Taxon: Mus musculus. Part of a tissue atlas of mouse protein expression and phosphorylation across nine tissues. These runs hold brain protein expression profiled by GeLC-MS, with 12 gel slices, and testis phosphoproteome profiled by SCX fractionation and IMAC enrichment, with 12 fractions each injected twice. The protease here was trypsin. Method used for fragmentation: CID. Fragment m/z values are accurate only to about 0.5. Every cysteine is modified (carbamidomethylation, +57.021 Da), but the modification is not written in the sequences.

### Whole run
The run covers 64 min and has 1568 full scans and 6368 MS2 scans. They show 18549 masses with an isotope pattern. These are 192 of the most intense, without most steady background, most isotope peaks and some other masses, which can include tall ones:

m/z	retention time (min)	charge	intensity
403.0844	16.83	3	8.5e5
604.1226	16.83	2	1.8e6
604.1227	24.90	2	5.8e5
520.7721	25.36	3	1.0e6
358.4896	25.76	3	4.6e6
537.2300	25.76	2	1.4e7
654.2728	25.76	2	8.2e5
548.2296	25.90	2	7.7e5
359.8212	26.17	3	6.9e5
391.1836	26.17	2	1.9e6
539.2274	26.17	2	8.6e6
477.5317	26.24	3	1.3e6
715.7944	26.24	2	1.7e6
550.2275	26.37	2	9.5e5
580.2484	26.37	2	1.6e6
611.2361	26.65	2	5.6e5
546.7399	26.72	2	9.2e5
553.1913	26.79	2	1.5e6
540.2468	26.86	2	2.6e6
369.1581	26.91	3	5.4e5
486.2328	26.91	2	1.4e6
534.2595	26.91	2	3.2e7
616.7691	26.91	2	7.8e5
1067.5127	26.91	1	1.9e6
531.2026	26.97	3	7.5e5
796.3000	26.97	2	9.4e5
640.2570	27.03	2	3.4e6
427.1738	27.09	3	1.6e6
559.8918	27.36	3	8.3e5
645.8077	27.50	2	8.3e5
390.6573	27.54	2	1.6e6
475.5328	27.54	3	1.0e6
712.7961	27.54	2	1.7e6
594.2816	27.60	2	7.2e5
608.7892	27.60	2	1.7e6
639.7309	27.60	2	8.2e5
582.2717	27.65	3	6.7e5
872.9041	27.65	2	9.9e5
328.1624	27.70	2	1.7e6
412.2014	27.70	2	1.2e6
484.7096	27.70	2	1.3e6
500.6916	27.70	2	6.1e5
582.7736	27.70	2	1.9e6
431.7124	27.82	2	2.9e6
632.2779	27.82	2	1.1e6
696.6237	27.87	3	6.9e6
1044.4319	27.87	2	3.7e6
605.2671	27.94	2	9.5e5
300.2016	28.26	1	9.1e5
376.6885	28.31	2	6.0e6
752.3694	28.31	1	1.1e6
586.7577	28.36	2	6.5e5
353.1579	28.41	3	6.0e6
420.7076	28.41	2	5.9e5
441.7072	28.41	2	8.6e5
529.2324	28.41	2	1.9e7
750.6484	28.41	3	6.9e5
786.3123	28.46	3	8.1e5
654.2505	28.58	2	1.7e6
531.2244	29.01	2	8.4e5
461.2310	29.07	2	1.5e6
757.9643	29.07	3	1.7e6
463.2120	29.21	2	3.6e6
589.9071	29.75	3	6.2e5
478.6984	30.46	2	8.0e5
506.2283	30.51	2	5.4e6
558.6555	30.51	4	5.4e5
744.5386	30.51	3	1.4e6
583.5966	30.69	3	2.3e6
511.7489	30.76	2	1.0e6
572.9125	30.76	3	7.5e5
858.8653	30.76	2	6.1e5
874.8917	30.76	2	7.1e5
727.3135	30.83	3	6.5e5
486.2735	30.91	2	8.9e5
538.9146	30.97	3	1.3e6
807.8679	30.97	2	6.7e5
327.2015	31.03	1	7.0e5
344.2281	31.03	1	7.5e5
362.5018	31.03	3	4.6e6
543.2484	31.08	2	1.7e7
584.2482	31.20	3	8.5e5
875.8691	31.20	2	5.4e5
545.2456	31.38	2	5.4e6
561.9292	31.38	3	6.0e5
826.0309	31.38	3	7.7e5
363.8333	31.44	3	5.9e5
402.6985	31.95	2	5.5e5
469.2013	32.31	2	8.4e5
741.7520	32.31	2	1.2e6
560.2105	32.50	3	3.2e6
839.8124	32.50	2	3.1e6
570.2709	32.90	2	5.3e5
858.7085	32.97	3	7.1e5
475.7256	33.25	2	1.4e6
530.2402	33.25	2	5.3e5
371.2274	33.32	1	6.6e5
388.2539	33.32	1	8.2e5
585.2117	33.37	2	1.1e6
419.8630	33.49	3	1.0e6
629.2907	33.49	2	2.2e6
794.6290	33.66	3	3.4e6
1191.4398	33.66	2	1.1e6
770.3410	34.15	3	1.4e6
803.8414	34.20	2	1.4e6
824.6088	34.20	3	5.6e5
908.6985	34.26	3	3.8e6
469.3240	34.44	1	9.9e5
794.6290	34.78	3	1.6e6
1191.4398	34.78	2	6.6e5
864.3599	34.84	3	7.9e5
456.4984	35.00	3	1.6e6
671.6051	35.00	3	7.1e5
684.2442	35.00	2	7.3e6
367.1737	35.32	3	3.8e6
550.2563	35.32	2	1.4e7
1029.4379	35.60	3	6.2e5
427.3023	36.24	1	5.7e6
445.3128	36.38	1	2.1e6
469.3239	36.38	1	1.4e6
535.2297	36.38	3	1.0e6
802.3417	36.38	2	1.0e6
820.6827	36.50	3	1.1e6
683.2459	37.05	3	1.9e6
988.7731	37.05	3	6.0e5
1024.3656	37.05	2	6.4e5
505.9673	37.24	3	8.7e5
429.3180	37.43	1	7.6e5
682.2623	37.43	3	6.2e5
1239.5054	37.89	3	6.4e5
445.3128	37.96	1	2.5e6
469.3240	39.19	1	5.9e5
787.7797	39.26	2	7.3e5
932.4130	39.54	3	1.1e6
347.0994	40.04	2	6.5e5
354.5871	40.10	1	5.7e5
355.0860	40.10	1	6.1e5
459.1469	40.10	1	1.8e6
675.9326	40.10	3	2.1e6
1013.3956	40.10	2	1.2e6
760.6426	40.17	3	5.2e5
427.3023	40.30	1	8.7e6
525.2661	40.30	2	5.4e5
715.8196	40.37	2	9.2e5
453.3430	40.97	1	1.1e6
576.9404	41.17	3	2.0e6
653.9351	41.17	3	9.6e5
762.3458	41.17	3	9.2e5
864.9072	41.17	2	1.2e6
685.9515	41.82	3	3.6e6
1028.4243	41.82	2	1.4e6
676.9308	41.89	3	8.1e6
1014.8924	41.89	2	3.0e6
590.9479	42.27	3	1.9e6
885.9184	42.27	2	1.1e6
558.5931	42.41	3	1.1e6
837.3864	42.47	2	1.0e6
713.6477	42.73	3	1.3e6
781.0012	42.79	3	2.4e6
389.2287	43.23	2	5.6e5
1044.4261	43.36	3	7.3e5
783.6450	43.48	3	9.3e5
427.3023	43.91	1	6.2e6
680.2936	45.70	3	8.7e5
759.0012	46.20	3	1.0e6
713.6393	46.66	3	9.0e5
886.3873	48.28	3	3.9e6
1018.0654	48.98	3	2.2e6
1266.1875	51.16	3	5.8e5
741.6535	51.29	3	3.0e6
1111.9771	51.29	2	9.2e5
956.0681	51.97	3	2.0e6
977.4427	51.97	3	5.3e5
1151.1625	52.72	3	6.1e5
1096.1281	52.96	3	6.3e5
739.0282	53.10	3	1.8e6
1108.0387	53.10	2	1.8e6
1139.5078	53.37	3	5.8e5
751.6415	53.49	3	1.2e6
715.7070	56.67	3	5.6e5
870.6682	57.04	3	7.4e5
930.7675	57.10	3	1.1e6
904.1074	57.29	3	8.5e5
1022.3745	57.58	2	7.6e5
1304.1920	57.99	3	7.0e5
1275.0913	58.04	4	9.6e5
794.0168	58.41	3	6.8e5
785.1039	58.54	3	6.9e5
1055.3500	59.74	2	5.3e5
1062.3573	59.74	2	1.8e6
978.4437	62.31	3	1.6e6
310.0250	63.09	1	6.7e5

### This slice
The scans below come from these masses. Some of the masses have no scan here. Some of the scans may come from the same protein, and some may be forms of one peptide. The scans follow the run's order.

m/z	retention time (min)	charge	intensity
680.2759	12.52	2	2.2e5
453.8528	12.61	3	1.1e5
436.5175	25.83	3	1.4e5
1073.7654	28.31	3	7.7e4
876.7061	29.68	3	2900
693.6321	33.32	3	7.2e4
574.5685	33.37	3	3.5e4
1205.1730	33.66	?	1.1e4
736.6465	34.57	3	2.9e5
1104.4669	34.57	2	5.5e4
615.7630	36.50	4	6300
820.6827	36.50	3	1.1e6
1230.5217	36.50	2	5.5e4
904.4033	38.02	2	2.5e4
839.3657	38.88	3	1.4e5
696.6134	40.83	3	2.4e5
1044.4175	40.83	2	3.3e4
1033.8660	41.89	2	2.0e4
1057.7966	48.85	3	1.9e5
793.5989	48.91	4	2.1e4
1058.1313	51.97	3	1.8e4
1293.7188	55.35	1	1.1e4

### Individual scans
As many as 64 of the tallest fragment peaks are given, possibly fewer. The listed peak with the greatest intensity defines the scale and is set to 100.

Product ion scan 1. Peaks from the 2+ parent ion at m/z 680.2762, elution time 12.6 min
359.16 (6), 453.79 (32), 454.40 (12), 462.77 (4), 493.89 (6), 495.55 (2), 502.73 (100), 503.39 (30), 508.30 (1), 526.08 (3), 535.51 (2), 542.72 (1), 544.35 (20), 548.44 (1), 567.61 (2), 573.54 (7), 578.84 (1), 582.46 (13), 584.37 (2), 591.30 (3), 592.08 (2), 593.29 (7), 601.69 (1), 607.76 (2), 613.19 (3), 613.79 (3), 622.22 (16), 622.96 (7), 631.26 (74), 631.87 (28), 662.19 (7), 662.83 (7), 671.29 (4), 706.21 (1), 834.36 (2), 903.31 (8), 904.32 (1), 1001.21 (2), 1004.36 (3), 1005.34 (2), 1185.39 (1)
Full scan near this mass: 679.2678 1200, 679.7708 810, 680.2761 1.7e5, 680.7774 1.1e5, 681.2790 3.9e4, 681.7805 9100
Ranking:
1. SST[+79.9663]PPRQS[+79.9663]PSR (90%)
2. S[+79.9663]STPPRQS[+79.9663]PSR (5%)
Positional isomers that this scan does not fully resolve.
Protein: Serine/arginine repetitive matrix protein 2 (Srrm2, Q8BTI8)
Fragment ions for the first candidate: 359.16 [y3] | 453.79 [y8-H3PO4^2+] | 454.40 [y7^2+] | 502.73 [y8^2+] | 526.08 [y4] | 544.35 [b10-H3PO4^2+ or y9-H3PO4^2+] | 631.26 [parent-H3PO4^2+] | 671.29 [parent-H2O^2+] | 706.21 [b6] | 834.36 [b7] | 903.31 [b8-H3PO4] | 904.32 [b8-H3PO4 isotope] | 1001.21 [b8] | 1004.36 [y8] | 1005.34 [y8 isotope]

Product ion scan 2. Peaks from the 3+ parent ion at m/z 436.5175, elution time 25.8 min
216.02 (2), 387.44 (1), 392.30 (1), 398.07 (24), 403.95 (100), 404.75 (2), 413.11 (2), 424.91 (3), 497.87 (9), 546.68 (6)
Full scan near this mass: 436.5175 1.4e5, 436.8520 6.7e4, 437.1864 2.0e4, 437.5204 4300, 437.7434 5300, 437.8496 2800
Ranking:
1. SQTS[+79.9663]PKGSLS[+79.9663]R (25%)
2. SQTS[+79.9663]PKGS[+79.9663]LSR (20%)
3. SQT[+79.9663]S[+79.9663]PKGSLSR (5%)
4. SQT[+79.9663]SPKGSLS[+79.9663]R (5%)
Positional isomers that this scan does not fully resolve.
Protein: Serine/arginine repetitive matrix protein 2 (Srrm2, Q8BTI8), if the peptide is right
Fragment ions for the first candidate: 403.95 [parent-H3PO4^3+] | 497.87 [y9-H3PO4^2+] | 546.68 [y9^2+]

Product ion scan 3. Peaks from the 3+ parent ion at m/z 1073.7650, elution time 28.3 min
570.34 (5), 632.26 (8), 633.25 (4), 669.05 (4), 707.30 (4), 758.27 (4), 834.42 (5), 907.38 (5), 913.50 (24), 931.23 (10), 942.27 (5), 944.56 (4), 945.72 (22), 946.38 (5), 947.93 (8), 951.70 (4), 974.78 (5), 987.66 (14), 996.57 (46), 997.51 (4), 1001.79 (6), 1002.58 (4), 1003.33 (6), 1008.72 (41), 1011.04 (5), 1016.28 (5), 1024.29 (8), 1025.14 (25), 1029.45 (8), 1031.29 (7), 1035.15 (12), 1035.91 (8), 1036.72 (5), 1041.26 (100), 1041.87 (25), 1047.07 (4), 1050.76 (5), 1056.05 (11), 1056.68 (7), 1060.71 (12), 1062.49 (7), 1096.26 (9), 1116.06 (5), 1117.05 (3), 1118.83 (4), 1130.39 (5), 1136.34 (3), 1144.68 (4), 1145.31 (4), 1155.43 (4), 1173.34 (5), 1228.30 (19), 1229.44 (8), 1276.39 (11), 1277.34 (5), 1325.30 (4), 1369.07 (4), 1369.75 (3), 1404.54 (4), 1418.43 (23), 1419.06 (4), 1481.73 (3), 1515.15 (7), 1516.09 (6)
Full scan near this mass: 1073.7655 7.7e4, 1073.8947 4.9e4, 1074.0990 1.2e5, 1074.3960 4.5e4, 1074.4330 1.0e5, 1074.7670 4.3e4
Ranking:
1. GCS[+79.9663]PPKS[+79.9663]PEKPPQSTSSESCPPS[+79.9663]PQPTK (75%)
Protein: Serine/arginine repetitive matrix protein 2 (Srrm2, Q8BTI8), if the peptide is right
Fragment ions: 570.34 [y5] | 707.30 [b6] | 834.42 [y7] | 931.23 [y8] | 945.72 [y25^3+] | 947.93 [y17^2+ or b17-H2O^2+] | 987.66 [y18-H2O^2+] | 996.57 [y18^2+] | 1025.14 [b27^3+] | 1041.26 [parent-H3PO4^3+] | 1056.05 [b19-H2O^2+] | 1060.71 [y19^2+] | 1096.26 [b20-H3PO4^2+] | 1130.39 [b10-H3PO4] | 1144.68 [b21-H3PO4^2+] | 1228.30 [b10] | 1229.44 [b10 isotope] | 1276.39 [b23-H3PO4^2+] | 1404.54 [b12-H2O] | 1418.43 [y25^2+] | 1481.73 [y13]

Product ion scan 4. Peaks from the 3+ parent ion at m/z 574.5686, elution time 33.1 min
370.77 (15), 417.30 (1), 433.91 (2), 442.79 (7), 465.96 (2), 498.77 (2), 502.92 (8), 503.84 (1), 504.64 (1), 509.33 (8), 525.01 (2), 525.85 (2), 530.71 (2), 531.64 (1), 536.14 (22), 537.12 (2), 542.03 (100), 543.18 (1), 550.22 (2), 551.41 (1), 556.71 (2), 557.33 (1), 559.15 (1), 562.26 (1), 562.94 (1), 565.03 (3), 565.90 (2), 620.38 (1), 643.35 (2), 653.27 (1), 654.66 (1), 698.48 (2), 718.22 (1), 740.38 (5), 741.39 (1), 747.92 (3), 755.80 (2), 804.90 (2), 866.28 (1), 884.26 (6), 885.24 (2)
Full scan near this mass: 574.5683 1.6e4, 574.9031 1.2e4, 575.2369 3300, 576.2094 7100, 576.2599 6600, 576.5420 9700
Ranking: unknown

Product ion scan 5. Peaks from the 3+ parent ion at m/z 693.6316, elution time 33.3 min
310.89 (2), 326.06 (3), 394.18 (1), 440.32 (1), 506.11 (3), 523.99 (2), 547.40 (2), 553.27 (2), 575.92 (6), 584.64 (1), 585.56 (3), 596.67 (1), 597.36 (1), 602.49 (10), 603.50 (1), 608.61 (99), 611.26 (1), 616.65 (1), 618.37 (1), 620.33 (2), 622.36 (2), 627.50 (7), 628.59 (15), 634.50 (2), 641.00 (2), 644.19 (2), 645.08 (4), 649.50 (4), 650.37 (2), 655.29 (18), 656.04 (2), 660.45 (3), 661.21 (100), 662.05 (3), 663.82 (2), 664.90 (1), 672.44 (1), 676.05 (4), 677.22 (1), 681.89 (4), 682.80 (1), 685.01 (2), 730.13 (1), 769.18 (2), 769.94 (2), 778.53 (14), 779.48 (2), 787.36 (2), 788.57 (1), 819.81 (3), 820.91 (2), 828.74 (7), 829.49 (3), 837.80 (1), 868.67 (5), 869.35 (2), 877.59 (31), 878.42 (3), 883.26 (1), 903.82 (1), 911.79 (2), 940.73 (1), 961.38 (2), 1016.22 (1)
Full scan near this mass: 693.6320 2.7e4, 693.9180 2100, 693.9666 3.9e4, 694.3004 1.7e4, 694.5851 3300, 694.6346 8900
Ranking:
1. TGS[+79.9663]PTPSNQLNDS[+79.9663]PTFKK (80%)
2. TGSPT[+79.9663]PSNQLNDS[+79.9663]PTFKK (10%)
Positional isomers that this scan does not fully resolve.
Protein: Histone-lysine N-methyltransferase SETD2 (Setd2, E9Q5F9)
Fragment ions for the first candidate: 326.06 [b3] | 602.49 [y5-H2O] | 603.50 [y5-H2O isotope] | 608.61 [y16-H3PO4^3+] | 620.33 [y5] | 661.21 [parent-H3PO4^3+] | 778.53 [y13^2+] | 787.36 [y6] | 877.59 [y15^2+]

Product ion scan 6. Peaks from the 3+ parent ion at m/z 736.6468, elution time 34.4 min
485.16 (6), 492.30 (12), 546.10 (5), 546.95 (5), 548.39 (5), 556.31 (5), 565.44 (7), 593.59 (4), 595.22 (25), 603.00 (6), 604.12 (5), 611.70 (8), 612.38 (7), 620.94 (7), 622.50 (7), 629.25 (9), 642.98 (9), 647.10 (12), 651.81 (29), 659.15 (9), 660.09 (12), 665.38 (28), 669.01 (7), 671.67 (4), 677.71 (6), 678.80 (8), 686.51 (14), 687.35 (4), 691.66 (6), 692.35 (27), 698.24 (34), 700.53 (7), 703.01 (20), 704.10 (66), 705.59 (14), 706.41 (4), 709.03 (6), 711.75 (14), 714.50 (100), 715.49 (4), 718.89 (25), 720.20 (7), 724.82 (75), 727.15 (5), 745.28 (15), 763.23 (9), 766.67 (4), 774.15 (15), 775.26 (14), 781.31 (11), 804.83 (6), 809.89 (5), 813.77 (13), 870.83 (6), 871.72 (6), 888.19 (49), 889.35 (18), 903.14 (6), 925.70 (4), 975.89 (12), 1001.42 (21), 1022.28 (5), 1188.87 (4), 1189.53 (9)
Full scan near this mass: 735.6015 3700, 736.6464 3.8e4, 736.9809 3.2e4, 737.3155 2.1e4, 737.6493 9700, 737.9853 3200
Ranking:
1. EKTGS[+79.9663]PTPSNQLNDS[+79.9663]PTFK (75%)
2. EKTGSPT[+79.9663]PSNQLNDS[+79.9663]PTFK (10%)
3. EKT[+79.9663]GSPTPSNQLNDS[+79.9663]PTFK (10%)
Positional isomers that this scan does not fully resolve.
Protein: Histone-lysine N-methyltransferase SETD2 (Setd2, E9Q5F9)
Fragment ions for the first candidate: 485.16 [b5-H3PO4] | 492.30 [y4] | 565.44 [y9^2+] | 595.22 [b11-H2O^2+] | 611.70 [b12-H3PO4^2+] | 622.50 [y10^2+] | 651.81 [b12-H2O^2+] | 659.15 [y5] | 665.38 [y12-H3PO4^2+] | 669.01 [b13-H3PO4^2+] | 704.10 [parent-H3PO4^3+] | 714.50 [y12^2+] | 763.23 [b7-H2O] | 781.31 [b7] | 809.89 [b15-H3PO4^2+] | 813.77 [y14^2+] | 888.19 [y7 or y15-H2O^2+] | 975.89 [y17^2+] | 1001.42 [y8] | 1189.53 [b11-H2O]

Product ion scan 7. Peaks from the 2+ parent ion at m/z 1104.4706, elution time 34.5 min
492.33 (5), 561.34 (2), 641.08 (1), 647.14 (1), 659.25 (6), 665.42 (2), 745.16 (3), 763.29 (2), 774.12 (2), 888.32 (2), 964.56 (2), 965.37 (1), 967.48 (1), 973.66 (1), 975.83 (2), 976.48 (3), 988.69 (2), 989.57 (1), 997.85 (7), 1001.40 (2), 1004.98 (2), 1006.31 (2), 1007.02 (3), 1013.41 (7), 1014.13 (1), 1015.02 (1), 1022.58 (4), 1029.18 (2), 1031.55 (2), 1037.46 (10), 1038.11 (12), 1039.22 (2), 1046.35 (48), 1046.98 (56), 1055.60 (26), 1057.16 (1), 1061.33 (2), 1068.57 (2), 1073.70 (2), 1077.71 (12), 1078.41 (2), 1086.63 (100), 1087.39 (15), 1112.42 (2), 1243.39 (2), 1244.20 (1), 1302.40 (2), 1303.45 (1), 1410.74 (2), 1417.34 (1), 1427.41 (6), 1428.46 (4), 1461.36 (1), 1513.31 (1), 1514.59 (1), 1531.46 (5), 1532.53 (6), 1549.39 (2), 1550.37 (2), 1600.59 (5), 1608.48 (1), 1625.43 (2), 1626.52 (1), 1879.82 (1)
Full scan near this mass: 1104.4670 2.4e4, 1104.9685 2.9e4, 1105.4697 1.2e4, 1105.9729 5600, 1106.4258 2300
Ranking:
1. EKTGS[+79.9663]PTPSNQLNDS[+79.9663]PTFK (65%)
2. EKTGSPT[+79.9663]PSNQLNDS[+79.9663]PTFK (15%)
3. EKT[+79.9663]GSPTPSNQLNDS[+79.9663]PTFK (15%)
Positional isomers that this scan does not fully resolve.
Protein: Histone-lysine N-methyltransferase SETD2 (Setd2, E9Q5F9)
Fragment ions for the first candidate: 492.33 [y4] | 561.34 [y5-H3PO4] | 659.25 [y5] | 888.32 [y7] | 975.83 [y17^2+] | 1001.40 [y8] | 1031.55 [y9-H3PO4] | 1055.60 [parent-H3PO4^2+] | 1061.33 [b10-H2O] | 1302.40 [b12-H2O] | 1427.41 [y12] | 1428.46 [y12 isotope] | 1531.46 [b14-H2O] | 1532.53 [b14-NH3] | 1549.39 [b14] | 1550.37 [b14 isotope]

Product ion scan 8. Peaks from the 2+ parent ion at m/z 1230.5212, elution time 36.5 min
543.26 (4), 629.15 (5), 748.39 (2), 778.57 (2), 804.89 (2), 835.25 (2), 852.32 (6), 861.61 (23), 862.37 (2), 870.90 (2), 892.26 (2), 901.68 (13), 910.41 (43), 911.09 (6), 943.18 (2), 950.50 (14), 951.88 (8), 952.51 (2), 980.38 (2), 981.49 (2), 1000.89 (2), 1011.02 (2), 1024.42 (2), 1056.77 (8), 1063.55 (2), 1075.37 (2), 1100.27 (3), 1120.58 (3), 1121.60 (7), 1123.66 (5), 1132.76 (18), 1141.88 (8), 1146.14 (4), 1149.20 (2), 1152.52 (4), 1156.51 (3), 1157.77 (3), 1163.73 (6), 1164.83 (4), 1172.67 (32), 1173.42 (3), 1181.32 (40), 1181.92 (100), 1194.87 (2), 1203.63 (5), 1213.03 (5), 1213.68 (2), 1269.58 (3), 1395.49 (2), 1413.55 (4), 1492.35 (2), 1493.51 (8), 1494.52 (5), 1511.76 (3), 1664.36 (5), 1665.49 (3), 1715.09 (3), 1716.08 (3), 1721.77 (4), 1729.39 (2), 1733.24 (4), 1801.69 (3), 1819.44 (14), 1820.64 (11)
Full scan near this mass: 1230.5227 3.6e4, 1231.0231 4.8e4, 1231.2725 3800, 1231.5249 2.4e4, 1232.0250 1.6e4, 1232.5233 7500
Ranking:
1. SMLQT[+79.9663]PPDQNLSGSKS[+79.9663]PCPQK (85%)
2. SMLQT[+79.9663]PPDQNLSGS[+79.9663]KSPCPQK (5%)
Positional isomers that this scan does not fully resolve.
Protein: Serine/arginine repetitive matrix protein 2 (Srrm2, Q8BTI8)
Fragment ions for the first candidate: 543.26 [b5-H3PO4] | 629.15 [y5] | 852.32 [b8-H3PO4] | 861.61 [y15^2+ or y16-H3PO4^2+] | 901.68 [y16-H2O^2+ or y16-NH3^2+] | 910.41 [y16^2+] | 950.50 [b8] | 951.88 [y17-H3PO4^2+] | 980.38 [b9-H3PO4] | 981.49 [b9-H3PO4 isotope] | 1181.92 [parent-H3PO4^2+] | 1492.35 [y13-H2O] | 1493.51 [y13-NH3] | 1494.52 [y13-NH3 isotope] | 1664.36 [b15] | 1665.49 [b15 isotope] | 1721.77 [y16-H3PO4] | 1801.69 [y16-H2O] | 1819.44 [y16]

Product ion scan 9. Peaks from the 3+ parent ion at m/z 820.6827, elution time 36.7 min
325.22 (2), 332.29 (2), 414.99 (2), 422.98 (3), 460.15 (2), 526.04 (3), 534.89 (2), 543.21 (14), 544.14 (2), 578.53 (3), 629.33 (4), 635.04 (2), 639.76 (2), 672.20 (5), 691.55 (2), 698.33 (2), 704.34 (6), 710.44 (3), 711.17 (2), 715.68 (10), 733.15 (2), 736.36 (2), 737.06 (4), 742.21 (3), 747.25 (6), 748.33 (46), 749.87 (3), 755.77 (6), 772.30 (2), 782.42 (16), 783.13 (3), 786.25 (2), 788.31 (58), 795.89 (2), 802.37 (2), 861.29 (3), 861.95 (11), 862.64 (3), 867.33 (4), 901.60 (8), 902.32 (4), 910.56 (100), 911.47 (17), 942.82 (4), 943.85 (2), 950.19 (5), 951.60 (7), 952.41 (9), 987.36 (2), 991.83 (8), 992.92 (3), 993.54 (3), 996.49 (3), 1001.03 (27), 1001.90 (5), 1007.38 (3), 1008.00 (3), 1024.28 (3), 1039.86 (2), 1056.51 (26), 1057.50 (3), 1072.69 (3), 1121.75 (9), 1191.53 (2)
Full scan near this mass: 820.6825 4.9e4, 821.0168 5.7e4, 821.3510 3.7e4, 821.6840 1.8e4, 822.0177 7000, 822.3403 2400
Ranking:
1. SMLQT[+79.9663]PPDQNLSGSKS[+79.9663]PCPQK (75%)
2. SMLQT[+79.9663]PPDQNLSGS[+79.9663]KSPCPQK (15%)
3. SMLQT[+79.9663]PPDQNLS[+79.9663]GSKSPCPQK (5%)
Positional isomers that this scan does not fully resolve.
Protein: Serine/arginine repetitive matrix protein 2 (Srrm2, Q8BTI8)
Fragment ions for the first candidate: 460.15 [b4] | 543.21 [b5-H3PO4] | 544.14 [b5-H3PO4 isotope] | 578.53 [y10^2+] | 629.33 [y5] | 698.33 [y6-H3PO4] | 748.33 [y19^3+] | 755.77 [y13^2+] | 788.31 [parent-H3PO4^3+] | 861.95 [y15^2+] | 867.33 [b16-H3PO4^2+] | 910.56 [y16^2+] | 952.41 [y17-H3PO4^2+] | 1001.03 [y17^2+] | 1072.69 [y19-H3PO4^2+] | 1121.75 [y19^2+]

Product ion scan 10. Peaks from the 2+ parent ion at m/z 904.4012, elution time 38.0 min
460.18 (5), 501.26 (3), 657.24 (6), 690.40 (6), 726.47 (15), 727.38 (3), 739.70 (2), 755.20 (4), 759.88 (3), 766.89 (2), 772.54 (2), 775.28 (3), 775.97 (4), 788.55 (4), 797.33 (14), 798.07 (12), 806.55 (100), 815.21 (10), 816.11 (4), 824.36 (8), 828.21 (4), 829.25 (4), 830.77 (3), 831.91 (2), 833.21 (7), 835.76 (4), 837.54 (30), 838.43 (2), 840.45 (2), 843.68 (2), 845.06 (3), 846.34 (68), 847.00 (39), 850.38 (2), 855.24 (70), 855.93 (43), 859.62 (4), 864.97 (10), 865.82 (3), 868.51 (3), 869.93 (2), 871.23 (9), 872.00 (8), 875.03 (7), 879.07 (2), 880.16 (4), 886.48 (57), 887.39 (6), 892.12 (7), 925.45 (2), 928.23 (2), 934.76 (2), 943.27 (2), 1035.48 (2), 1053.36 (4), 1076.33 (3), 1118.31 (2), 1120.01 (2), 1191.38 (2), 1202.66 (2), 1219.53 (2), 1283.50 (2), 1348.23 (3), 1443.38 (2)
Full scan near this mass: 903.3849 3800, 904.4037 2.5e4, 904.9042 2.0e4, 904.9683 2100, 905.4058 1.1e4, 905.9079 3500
Ranking:
1. GSLSRSS[+79.9663]S[+79.9663]PVTELTAR (50%)
2. GSLSRS[+79.9663]SS[+79.9663]PVTELTAR (35%)
3. GSLS[+79.9663]RSSS[+79.9663]PVTELTAR (10%)
Positional isomers that this scan does not fully resolve.
Protein: Serine/arginine repetitive matrix protein 2 (Srrm2, Q8BTI8)
Fragment ions for the first candidate: 460.18 [y4] | 501.26 [b5] | 657.24 [b7-H3PO4] | 690.40 [y6] | 755.20 [b7] | 775.97 [y13^2+] | 824.36 [b8-H3PO4] | 855.24 [parent-H3PO4^2+] | 868.51 [y8-H2O] | 886.48 [y8] | 887.39 [y8 isotope] | 1035.48 [y9-H2O] | 1053.36 [y9] | 1118.31 [b10] | 1219.53 [b11]

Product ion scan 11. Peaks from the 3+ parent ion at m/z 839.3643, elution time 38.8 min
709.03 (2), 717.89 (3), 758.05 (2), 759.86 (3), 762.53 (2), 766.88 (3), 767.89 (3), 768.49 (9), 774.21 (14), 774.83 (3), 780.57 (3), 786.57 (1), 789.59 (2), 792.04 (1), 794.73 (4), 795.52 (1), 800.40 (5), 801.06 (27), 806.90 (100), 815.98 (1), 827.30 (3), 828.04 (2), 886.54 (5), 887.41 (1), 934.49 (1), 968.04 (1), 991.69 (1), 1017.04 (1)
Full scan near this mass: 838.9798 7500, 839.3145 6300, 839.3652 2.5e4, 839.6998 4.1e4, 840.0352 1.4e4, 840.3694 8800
Ranking: no peptide assigned

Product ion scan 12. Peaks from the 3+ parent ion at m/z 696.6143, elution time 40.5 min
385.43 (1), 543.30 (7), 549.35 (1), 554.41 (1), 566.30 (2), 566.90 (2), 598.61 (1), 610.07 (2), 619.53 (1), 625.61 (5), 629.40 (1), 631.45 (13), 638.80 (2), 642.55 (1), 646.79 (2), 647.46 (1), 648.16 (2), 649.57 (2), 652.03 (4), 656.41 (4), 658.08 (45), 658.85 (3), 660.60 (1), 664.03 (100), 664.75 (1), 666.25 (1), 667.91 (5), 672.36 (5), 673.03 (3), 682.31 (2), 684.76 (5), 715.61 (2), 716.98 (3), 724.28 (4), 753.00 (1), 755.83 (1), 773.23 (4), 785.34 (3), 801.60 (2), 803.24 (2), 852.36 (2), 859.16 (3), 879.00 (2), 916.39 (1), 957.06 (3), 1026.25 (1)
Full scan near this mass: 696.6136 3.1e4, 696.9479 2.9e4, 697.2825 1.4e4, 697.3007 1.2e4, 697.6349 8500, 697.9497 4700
Ranking:
1. S[+79.9663]RSS[+79.9663]S[+79.9663]PDSKMELGTPLR (35%)
2. S[+79.9663]RS[+79.9663]SS[+79.9663]PDSKMELGTPLR (30%)
3. SRS[+79.9663]S[+79.9663]S[+79.9663]PDSKMELGTPLR (30%)
Positional isomers that this scan does not fully resolve.
Protein: Serine/arginine repetitive matrix protein 2 (Srrm2, Q8BTI8)
Fragment ions for the first candidate: 543.30 [y5] | 656.41 [y6] | 664.03 [parent-H3PO4^3+] | 667.91 [b11-H3PO4^2+] | 672.36 [y12^2+] | 724.28 [b12-H3PO4^2+] | 773.23 [b12^2+] | 785.34 [y7] | 803.24 [b14-H3PO4^2+] | 859.16 [b7-H3PO4] | 957.06 [b7]

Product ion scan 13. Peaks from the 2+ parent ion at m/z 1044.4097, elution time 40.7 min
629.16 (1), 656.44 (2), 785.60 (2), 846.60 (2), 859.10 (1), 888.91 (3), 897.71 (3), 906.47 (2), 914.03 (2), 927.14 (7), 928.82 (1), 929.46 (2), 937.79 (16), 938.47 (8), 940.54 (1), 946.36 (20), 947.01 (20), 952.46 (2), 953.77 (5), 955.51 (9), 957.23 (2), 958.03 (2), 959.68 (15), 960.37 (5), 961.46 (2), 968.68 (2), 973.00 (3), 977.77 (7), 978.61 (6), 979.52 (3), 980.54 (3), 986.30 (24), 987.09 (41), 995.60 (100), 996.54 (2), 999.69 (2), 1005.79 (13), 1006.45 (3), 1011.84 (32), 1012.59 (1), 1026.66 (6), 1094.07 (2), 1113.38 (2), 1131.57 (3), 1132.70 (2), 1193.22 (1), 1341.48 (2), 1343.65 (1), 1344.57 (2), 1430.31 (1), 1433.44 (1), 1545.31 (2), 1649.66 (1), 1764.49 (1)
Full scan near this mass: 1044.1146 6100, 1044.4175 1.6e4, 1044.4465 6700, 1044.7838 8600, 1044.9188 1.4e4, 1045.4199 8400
Ranking:
1. S[+79.9663]RSS[+79.9663]S[+79.9663]PDSKMELGTPLR (25%)
2. S[+79.9663]RS[+79.9663]SS[+79.9663]PDSKMELGTPLR (25%)
3. SRS[+79.9663]S[+79.9663]S[+79.9663]PDSKMELGTPLR (10%)
4. S[+79.9663]RS[+79.9663]S[+79.9663]SPDSKMELGTPLR (10%)
Positional isomers that this scan does not fully resolve.
Protein: Serine/arginine repetitive matrix protein 2 (Srrm2, Q8BTI8), if the peptide is right
Fragment ions for the first candidate: 656.44 [y6] | 859.10 [b7-H3PO4] | 946.36 [b8-H3PO4] | 957.23 [b7] | 958.03 [b7 isotope] | 995.60 [parent-H3PO4^2+] | 1026.66 [y9-H2O] | 1131.57 [y10] | 1132.70 [y10 isotope]

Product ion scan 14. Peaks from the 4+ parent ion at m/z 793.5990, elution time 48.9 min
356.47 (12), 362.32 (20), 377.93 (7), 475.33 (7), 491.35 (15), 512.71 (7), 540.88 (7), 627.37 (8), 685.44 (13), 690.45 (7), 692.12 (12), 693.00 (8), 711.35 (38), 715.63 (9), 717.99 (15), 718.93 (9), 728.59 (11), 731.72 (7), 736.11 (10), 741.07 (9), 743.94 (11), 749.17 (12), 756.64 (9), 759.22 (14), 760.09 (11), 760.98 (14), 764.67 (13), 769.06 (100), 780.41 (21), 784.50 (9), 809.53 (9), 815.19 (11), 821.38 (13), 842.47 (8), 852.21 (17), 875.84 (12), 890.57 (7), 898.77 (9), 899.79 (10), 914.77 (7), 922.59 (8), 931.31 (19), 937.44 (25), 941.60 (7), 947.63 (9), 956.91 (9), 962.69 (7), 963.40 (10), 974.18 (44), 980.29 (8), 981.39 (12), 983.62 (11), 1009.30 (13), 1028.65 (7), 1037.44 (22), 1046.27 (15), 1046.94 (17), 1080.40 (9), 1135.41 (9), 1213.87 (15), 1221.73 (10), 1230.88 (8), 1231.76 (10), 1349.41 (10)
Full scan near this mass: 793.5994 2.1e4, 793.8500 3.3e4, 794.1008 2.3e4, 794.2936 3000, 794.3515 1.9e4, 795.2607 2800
Ranking:
1. GHTQTWPDTSS[+79.9663]PEVMQTQVES[+79.9663]PLLQSK (65%)
2. GHTQTWPDTS[+79.9663]SPEVMQTQVES[+79.9663]PLLQSK (20%)
Positional isomers that this scan does not fully resolve.
Protein: Serine/arginine repetitive matrix protein 2 (Srrm2, Q8BTI8)
Fragment ions for the first candidate: 356.47 [b6^2+] | 362.32 [y3] | 377.93 [y7-H3PO4^2+] | 475.33 [y4] | 491.35 [y8^2+] | 512.71 [b9^2+] | 540.88 [y9^2+] | 685.44 [y6] | 711.35 [b6] | 736.11 [y13-H3PO4^2+] | 743.94 [b13-H2O^2+] | 769.06 [parent-H3PO4^4+] | 780.41 [a7] | 898.77 [y16-H3PO4^2+ or y15^2+] | 947.63 [y16^2+] | 963.40 [y8-H2O] | 981.39 [y8] | 1037.44 [b18-H2O^2+] | 1080.40 [y9] | 1349.41 [b23^2+]

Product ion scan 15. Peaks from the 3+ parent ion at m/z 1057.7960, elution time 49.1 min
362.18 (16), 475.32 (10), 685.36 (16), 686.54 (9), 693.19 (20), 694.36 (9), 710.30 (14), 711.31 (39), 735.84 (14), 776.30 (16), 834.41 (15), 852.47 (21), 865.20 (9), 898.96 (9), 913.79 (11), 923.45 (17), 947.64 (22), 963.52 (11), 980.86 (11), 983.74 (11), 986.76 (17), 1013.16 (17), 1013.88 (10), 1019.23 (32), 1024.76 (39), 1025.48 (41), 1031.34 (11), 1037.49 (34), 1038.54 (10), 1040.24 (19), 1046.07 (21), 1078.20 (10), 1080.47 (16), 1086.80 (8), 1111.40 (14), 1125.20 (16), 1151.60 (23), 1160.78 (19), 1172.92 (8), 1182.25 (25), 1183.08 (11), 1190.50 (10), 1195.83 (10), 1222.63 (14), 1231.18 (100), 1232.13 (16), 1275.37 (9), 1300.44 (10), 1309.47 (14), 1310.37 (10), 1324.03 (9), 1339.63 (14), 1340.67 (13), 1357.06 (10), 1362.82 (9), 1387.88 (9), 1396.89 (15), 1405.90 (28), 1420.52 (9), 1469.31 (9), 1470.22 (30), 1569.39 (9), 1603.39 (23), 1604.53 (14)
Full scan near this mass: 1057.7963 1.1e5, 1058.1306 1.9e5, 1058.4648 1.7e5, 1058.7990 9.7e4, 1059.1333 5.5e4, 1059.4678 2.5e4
Ranking:
1. GHTQTWPDTSS[+79.9663]PEVMQTQVES[+79.9663]PLLQSK (90%)
2. GHTQTWPDTS[+79.9663]SPEVMQTQVES[+79.9663]PLLQSK (5%)
Positional isomers that this scan does not fully resolve.
Protein: Serine/arginine repetitive matrix protein 2 (Srrm2, Q8BTI8)
Fragment ions for the first candidate: 362.18 [y3] | 475.32 [y4] | 685.36 [y6] | 686.54 [y6 isotope] | 711.31 [b6] | 735.84 [y13-H3PO4^2+] | 834.41 [y14^2+ or y7-H2O] | 852.47 [y7] | 898.96 [y15^2+] | 923.45 [b8] | 947.64 [y16^2+] | 963.52 [y8-H2O] | 1025.48 [parent-H3PO4^3+] | 1031.34 [y17^2+] | 1037.49 [b18-H2O^2+] | 1080.47 [y9] | 1111.40 [b10] | 1125.20 [y19^2+] | 1151.60 [b20-H2O^2+] | 1160.78 [b20^2+] | 1182.25 [y21-H3PO4^2+ or y20^2+] | 1190.50 [y10-H2O] | 1231.18 [y21^2+] | 1275.37 [y22-H3PO4^2+] | 1309.47 [y11] | 1310.37 [y11 isotope] | 1324.03 [y22^2+] | 1339.63 [y12-H3PO4] | 1340.67 [y12-H3PO4 isotope] | 1405.90 [b24^2+] | 1420.52 [b25-H3PO4^2+ or y12-NH3]

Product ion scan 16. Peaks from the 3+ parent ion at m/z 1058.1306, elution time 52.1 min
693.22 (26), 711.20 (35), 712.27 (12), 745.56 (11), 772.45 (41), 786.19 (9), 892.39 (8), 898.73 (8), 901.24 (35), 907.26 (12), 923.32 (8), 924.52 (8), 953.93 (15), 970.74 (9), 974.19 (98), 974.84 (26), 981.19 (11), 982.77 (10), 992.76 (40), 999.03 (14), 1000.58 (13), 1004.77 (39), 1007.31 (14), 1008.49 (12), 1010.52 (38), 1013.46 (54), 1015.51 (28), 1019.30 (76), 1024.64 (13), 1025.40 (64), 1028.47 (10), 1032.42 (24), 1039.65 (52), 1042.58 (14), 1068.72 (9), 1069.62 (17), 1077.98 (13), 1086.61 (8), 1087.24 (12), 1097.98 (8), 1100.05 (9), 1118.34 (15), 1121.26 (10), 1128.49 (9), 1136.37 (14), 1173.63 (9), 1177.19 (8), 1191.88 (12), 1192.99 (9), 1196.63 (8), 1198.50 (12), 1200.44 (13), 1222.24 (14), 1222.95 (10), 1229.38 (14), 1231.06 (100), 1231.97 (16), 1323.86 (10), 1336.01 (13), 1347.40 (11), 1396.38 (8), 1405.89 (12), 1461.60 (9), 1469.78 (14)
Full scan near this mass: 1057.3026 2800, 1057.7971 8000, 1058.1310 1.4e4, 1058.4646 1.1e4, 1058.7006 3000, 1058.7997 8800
Ranking:
1. GHTQTWPDTS[+79.9663]S[+79.9663]PEVMQTQVESPLLQSK isolated at M+1 (60%)
2. GHTQTWPDTSS[+79.9663]PEVMQT[+79.9663]QVESPLLQSK isolated at M+1 (20%)
3. GHTQTWPDT[+79.9663]SS[+79.9663]PEVMQTQVESPLLQSK isolated at M+1 (5%)
4. GHTQTWPDTS[+79.9663]SPEVMQT[+79.9663]QVESPLLQSK isolated at M+1 (5%)
Positional isomers that this scan does not fully resolve.
Protein: Serine/arginine repetitive matrix protein 2 (Srrm2, Q8BTI8)
Fragment ions for the first candidate: 693.22 [b6-H2O] | 711.20 [b6] | 712.27 [b6 isotope] | 772.45 [y7] | 901.24 [y8] | 907.26 [y16^2+] | 923.32 [b8] | 1000.58 [y9] | 1007.31 [b9-NH3] | 1013.46 [b17-H2O^2+] | 1025.40 [parent-H3PO4^3+] | 1128.49 [y10] | 1200.44 [b20^2+] | 1229.38 [y11] | 1231.06 [y21^2+] | 1323.86 [y22^2+] | 1396.38 [b24-H2O^2+] | 1469.78 [b25^2+]

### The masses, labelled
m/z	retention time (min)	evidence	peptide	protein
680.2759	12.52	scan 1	SST[+79.9663]PPRQS[+79.9663]PSR (site uncertain)	Srrm2
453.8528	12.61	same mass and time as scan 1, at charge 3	SST[+79.9663]PPRQS[+79.9663]PSR (site uncertain)	Srrm2
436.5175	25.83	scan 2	SQTS[+79.9663]PKGSLS[+79.9663]R (only a guess)	Srrm2, if the peptide is right
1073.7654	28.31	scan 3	GCS[+79.9663]PPKS[+79.9663]PEKPPQSTSSESCPPS[+79.9663]PQPTK (uncertain)	Srrm2, if the peptide is right
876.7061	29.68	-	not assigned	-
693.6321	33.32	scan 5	TGS[+79.9663]PTPSNQLNDS[+79.9663]PTFKK (site uncertain)	Setd2
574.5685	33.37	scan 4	not assigned	-
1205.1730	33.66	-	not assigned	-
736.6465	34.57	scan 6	EKTGS[+79.9663]PTPSNQLNDS[+79.9663]PTFK (site uncertain)	Setd2
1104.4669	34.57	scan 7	EKTGS[+79.9663]PTPSNQLNDS[+79.9663]PTFK (site uncertain)	Setd2
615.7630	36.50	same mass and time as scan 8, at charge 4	SMLQT[+79.9663]PPDQNLSGSKS[+79.9663]PCPQK (site uncertain)	Srrm2
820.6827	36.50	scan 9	SMLQT[+79.9663]PPDQNLSGSKS[+79.9663]PCPQK (site uncertain)	Srrm2
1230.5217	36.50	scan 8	SMLQT[+79.9663]PPDQNLSGSKS[+79.9663]PCPQK (site uncertain)	Srrm2
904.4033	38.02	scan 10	GSLSRSS[+79.9663]S[+79.9663]PVTELTAR (site uncertain)	Srrm2
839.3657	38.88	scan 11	not assigned	-
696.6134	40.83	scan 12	S[+79.9663]RSS[+79.9663]S[+79.9663]PDSKMELGTPLR (site uncertain)	Srrm2
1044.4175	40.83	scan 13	S[+79.9663]RSS[+79.9663]S[+79.9663]PDSKMELGTPLR (only a guess)	Srrm2, if the peptide is right
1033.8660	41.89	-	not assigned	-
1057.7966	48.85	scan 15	GHTQTWPDTSS[+79.9663]PEVMQTQVES[+79.9663]PLLQSK (site uncertain)	Srrm2
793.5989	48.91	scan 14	GHTQTWPDTSS[+79.9663]PEVMQTQVES[+79.9663]PLLQSK (site uncertain)	Srrm2
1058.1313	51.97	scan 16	GHTQTWPDTS[+79.9663]S[+79.9663]PEVMQTQVESPLLQSK isolated at M+1 (site uncertain)	Srrm2
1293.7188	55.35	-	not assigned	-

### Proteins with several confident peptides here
- Scans 1, 8, 9, 10, 12, 14, 15 and 16: 5 peptides of Serine/arginine repetitive matrix protein 2 (Srrm2, Q8BTI8). These scans cover residues 875-885, 942-958, 969-989, 1028-1054 and 1061-1076 of its 2703 residues. Scans 2, 3 and 13 may belong here too.
- Scans 5, 6 and 7: 2 peptides of Histone-lysine N-methyltransferase SETD2 (Setd2, E9Q5F9). These scans cover residues 610-629 of its 2537 residues.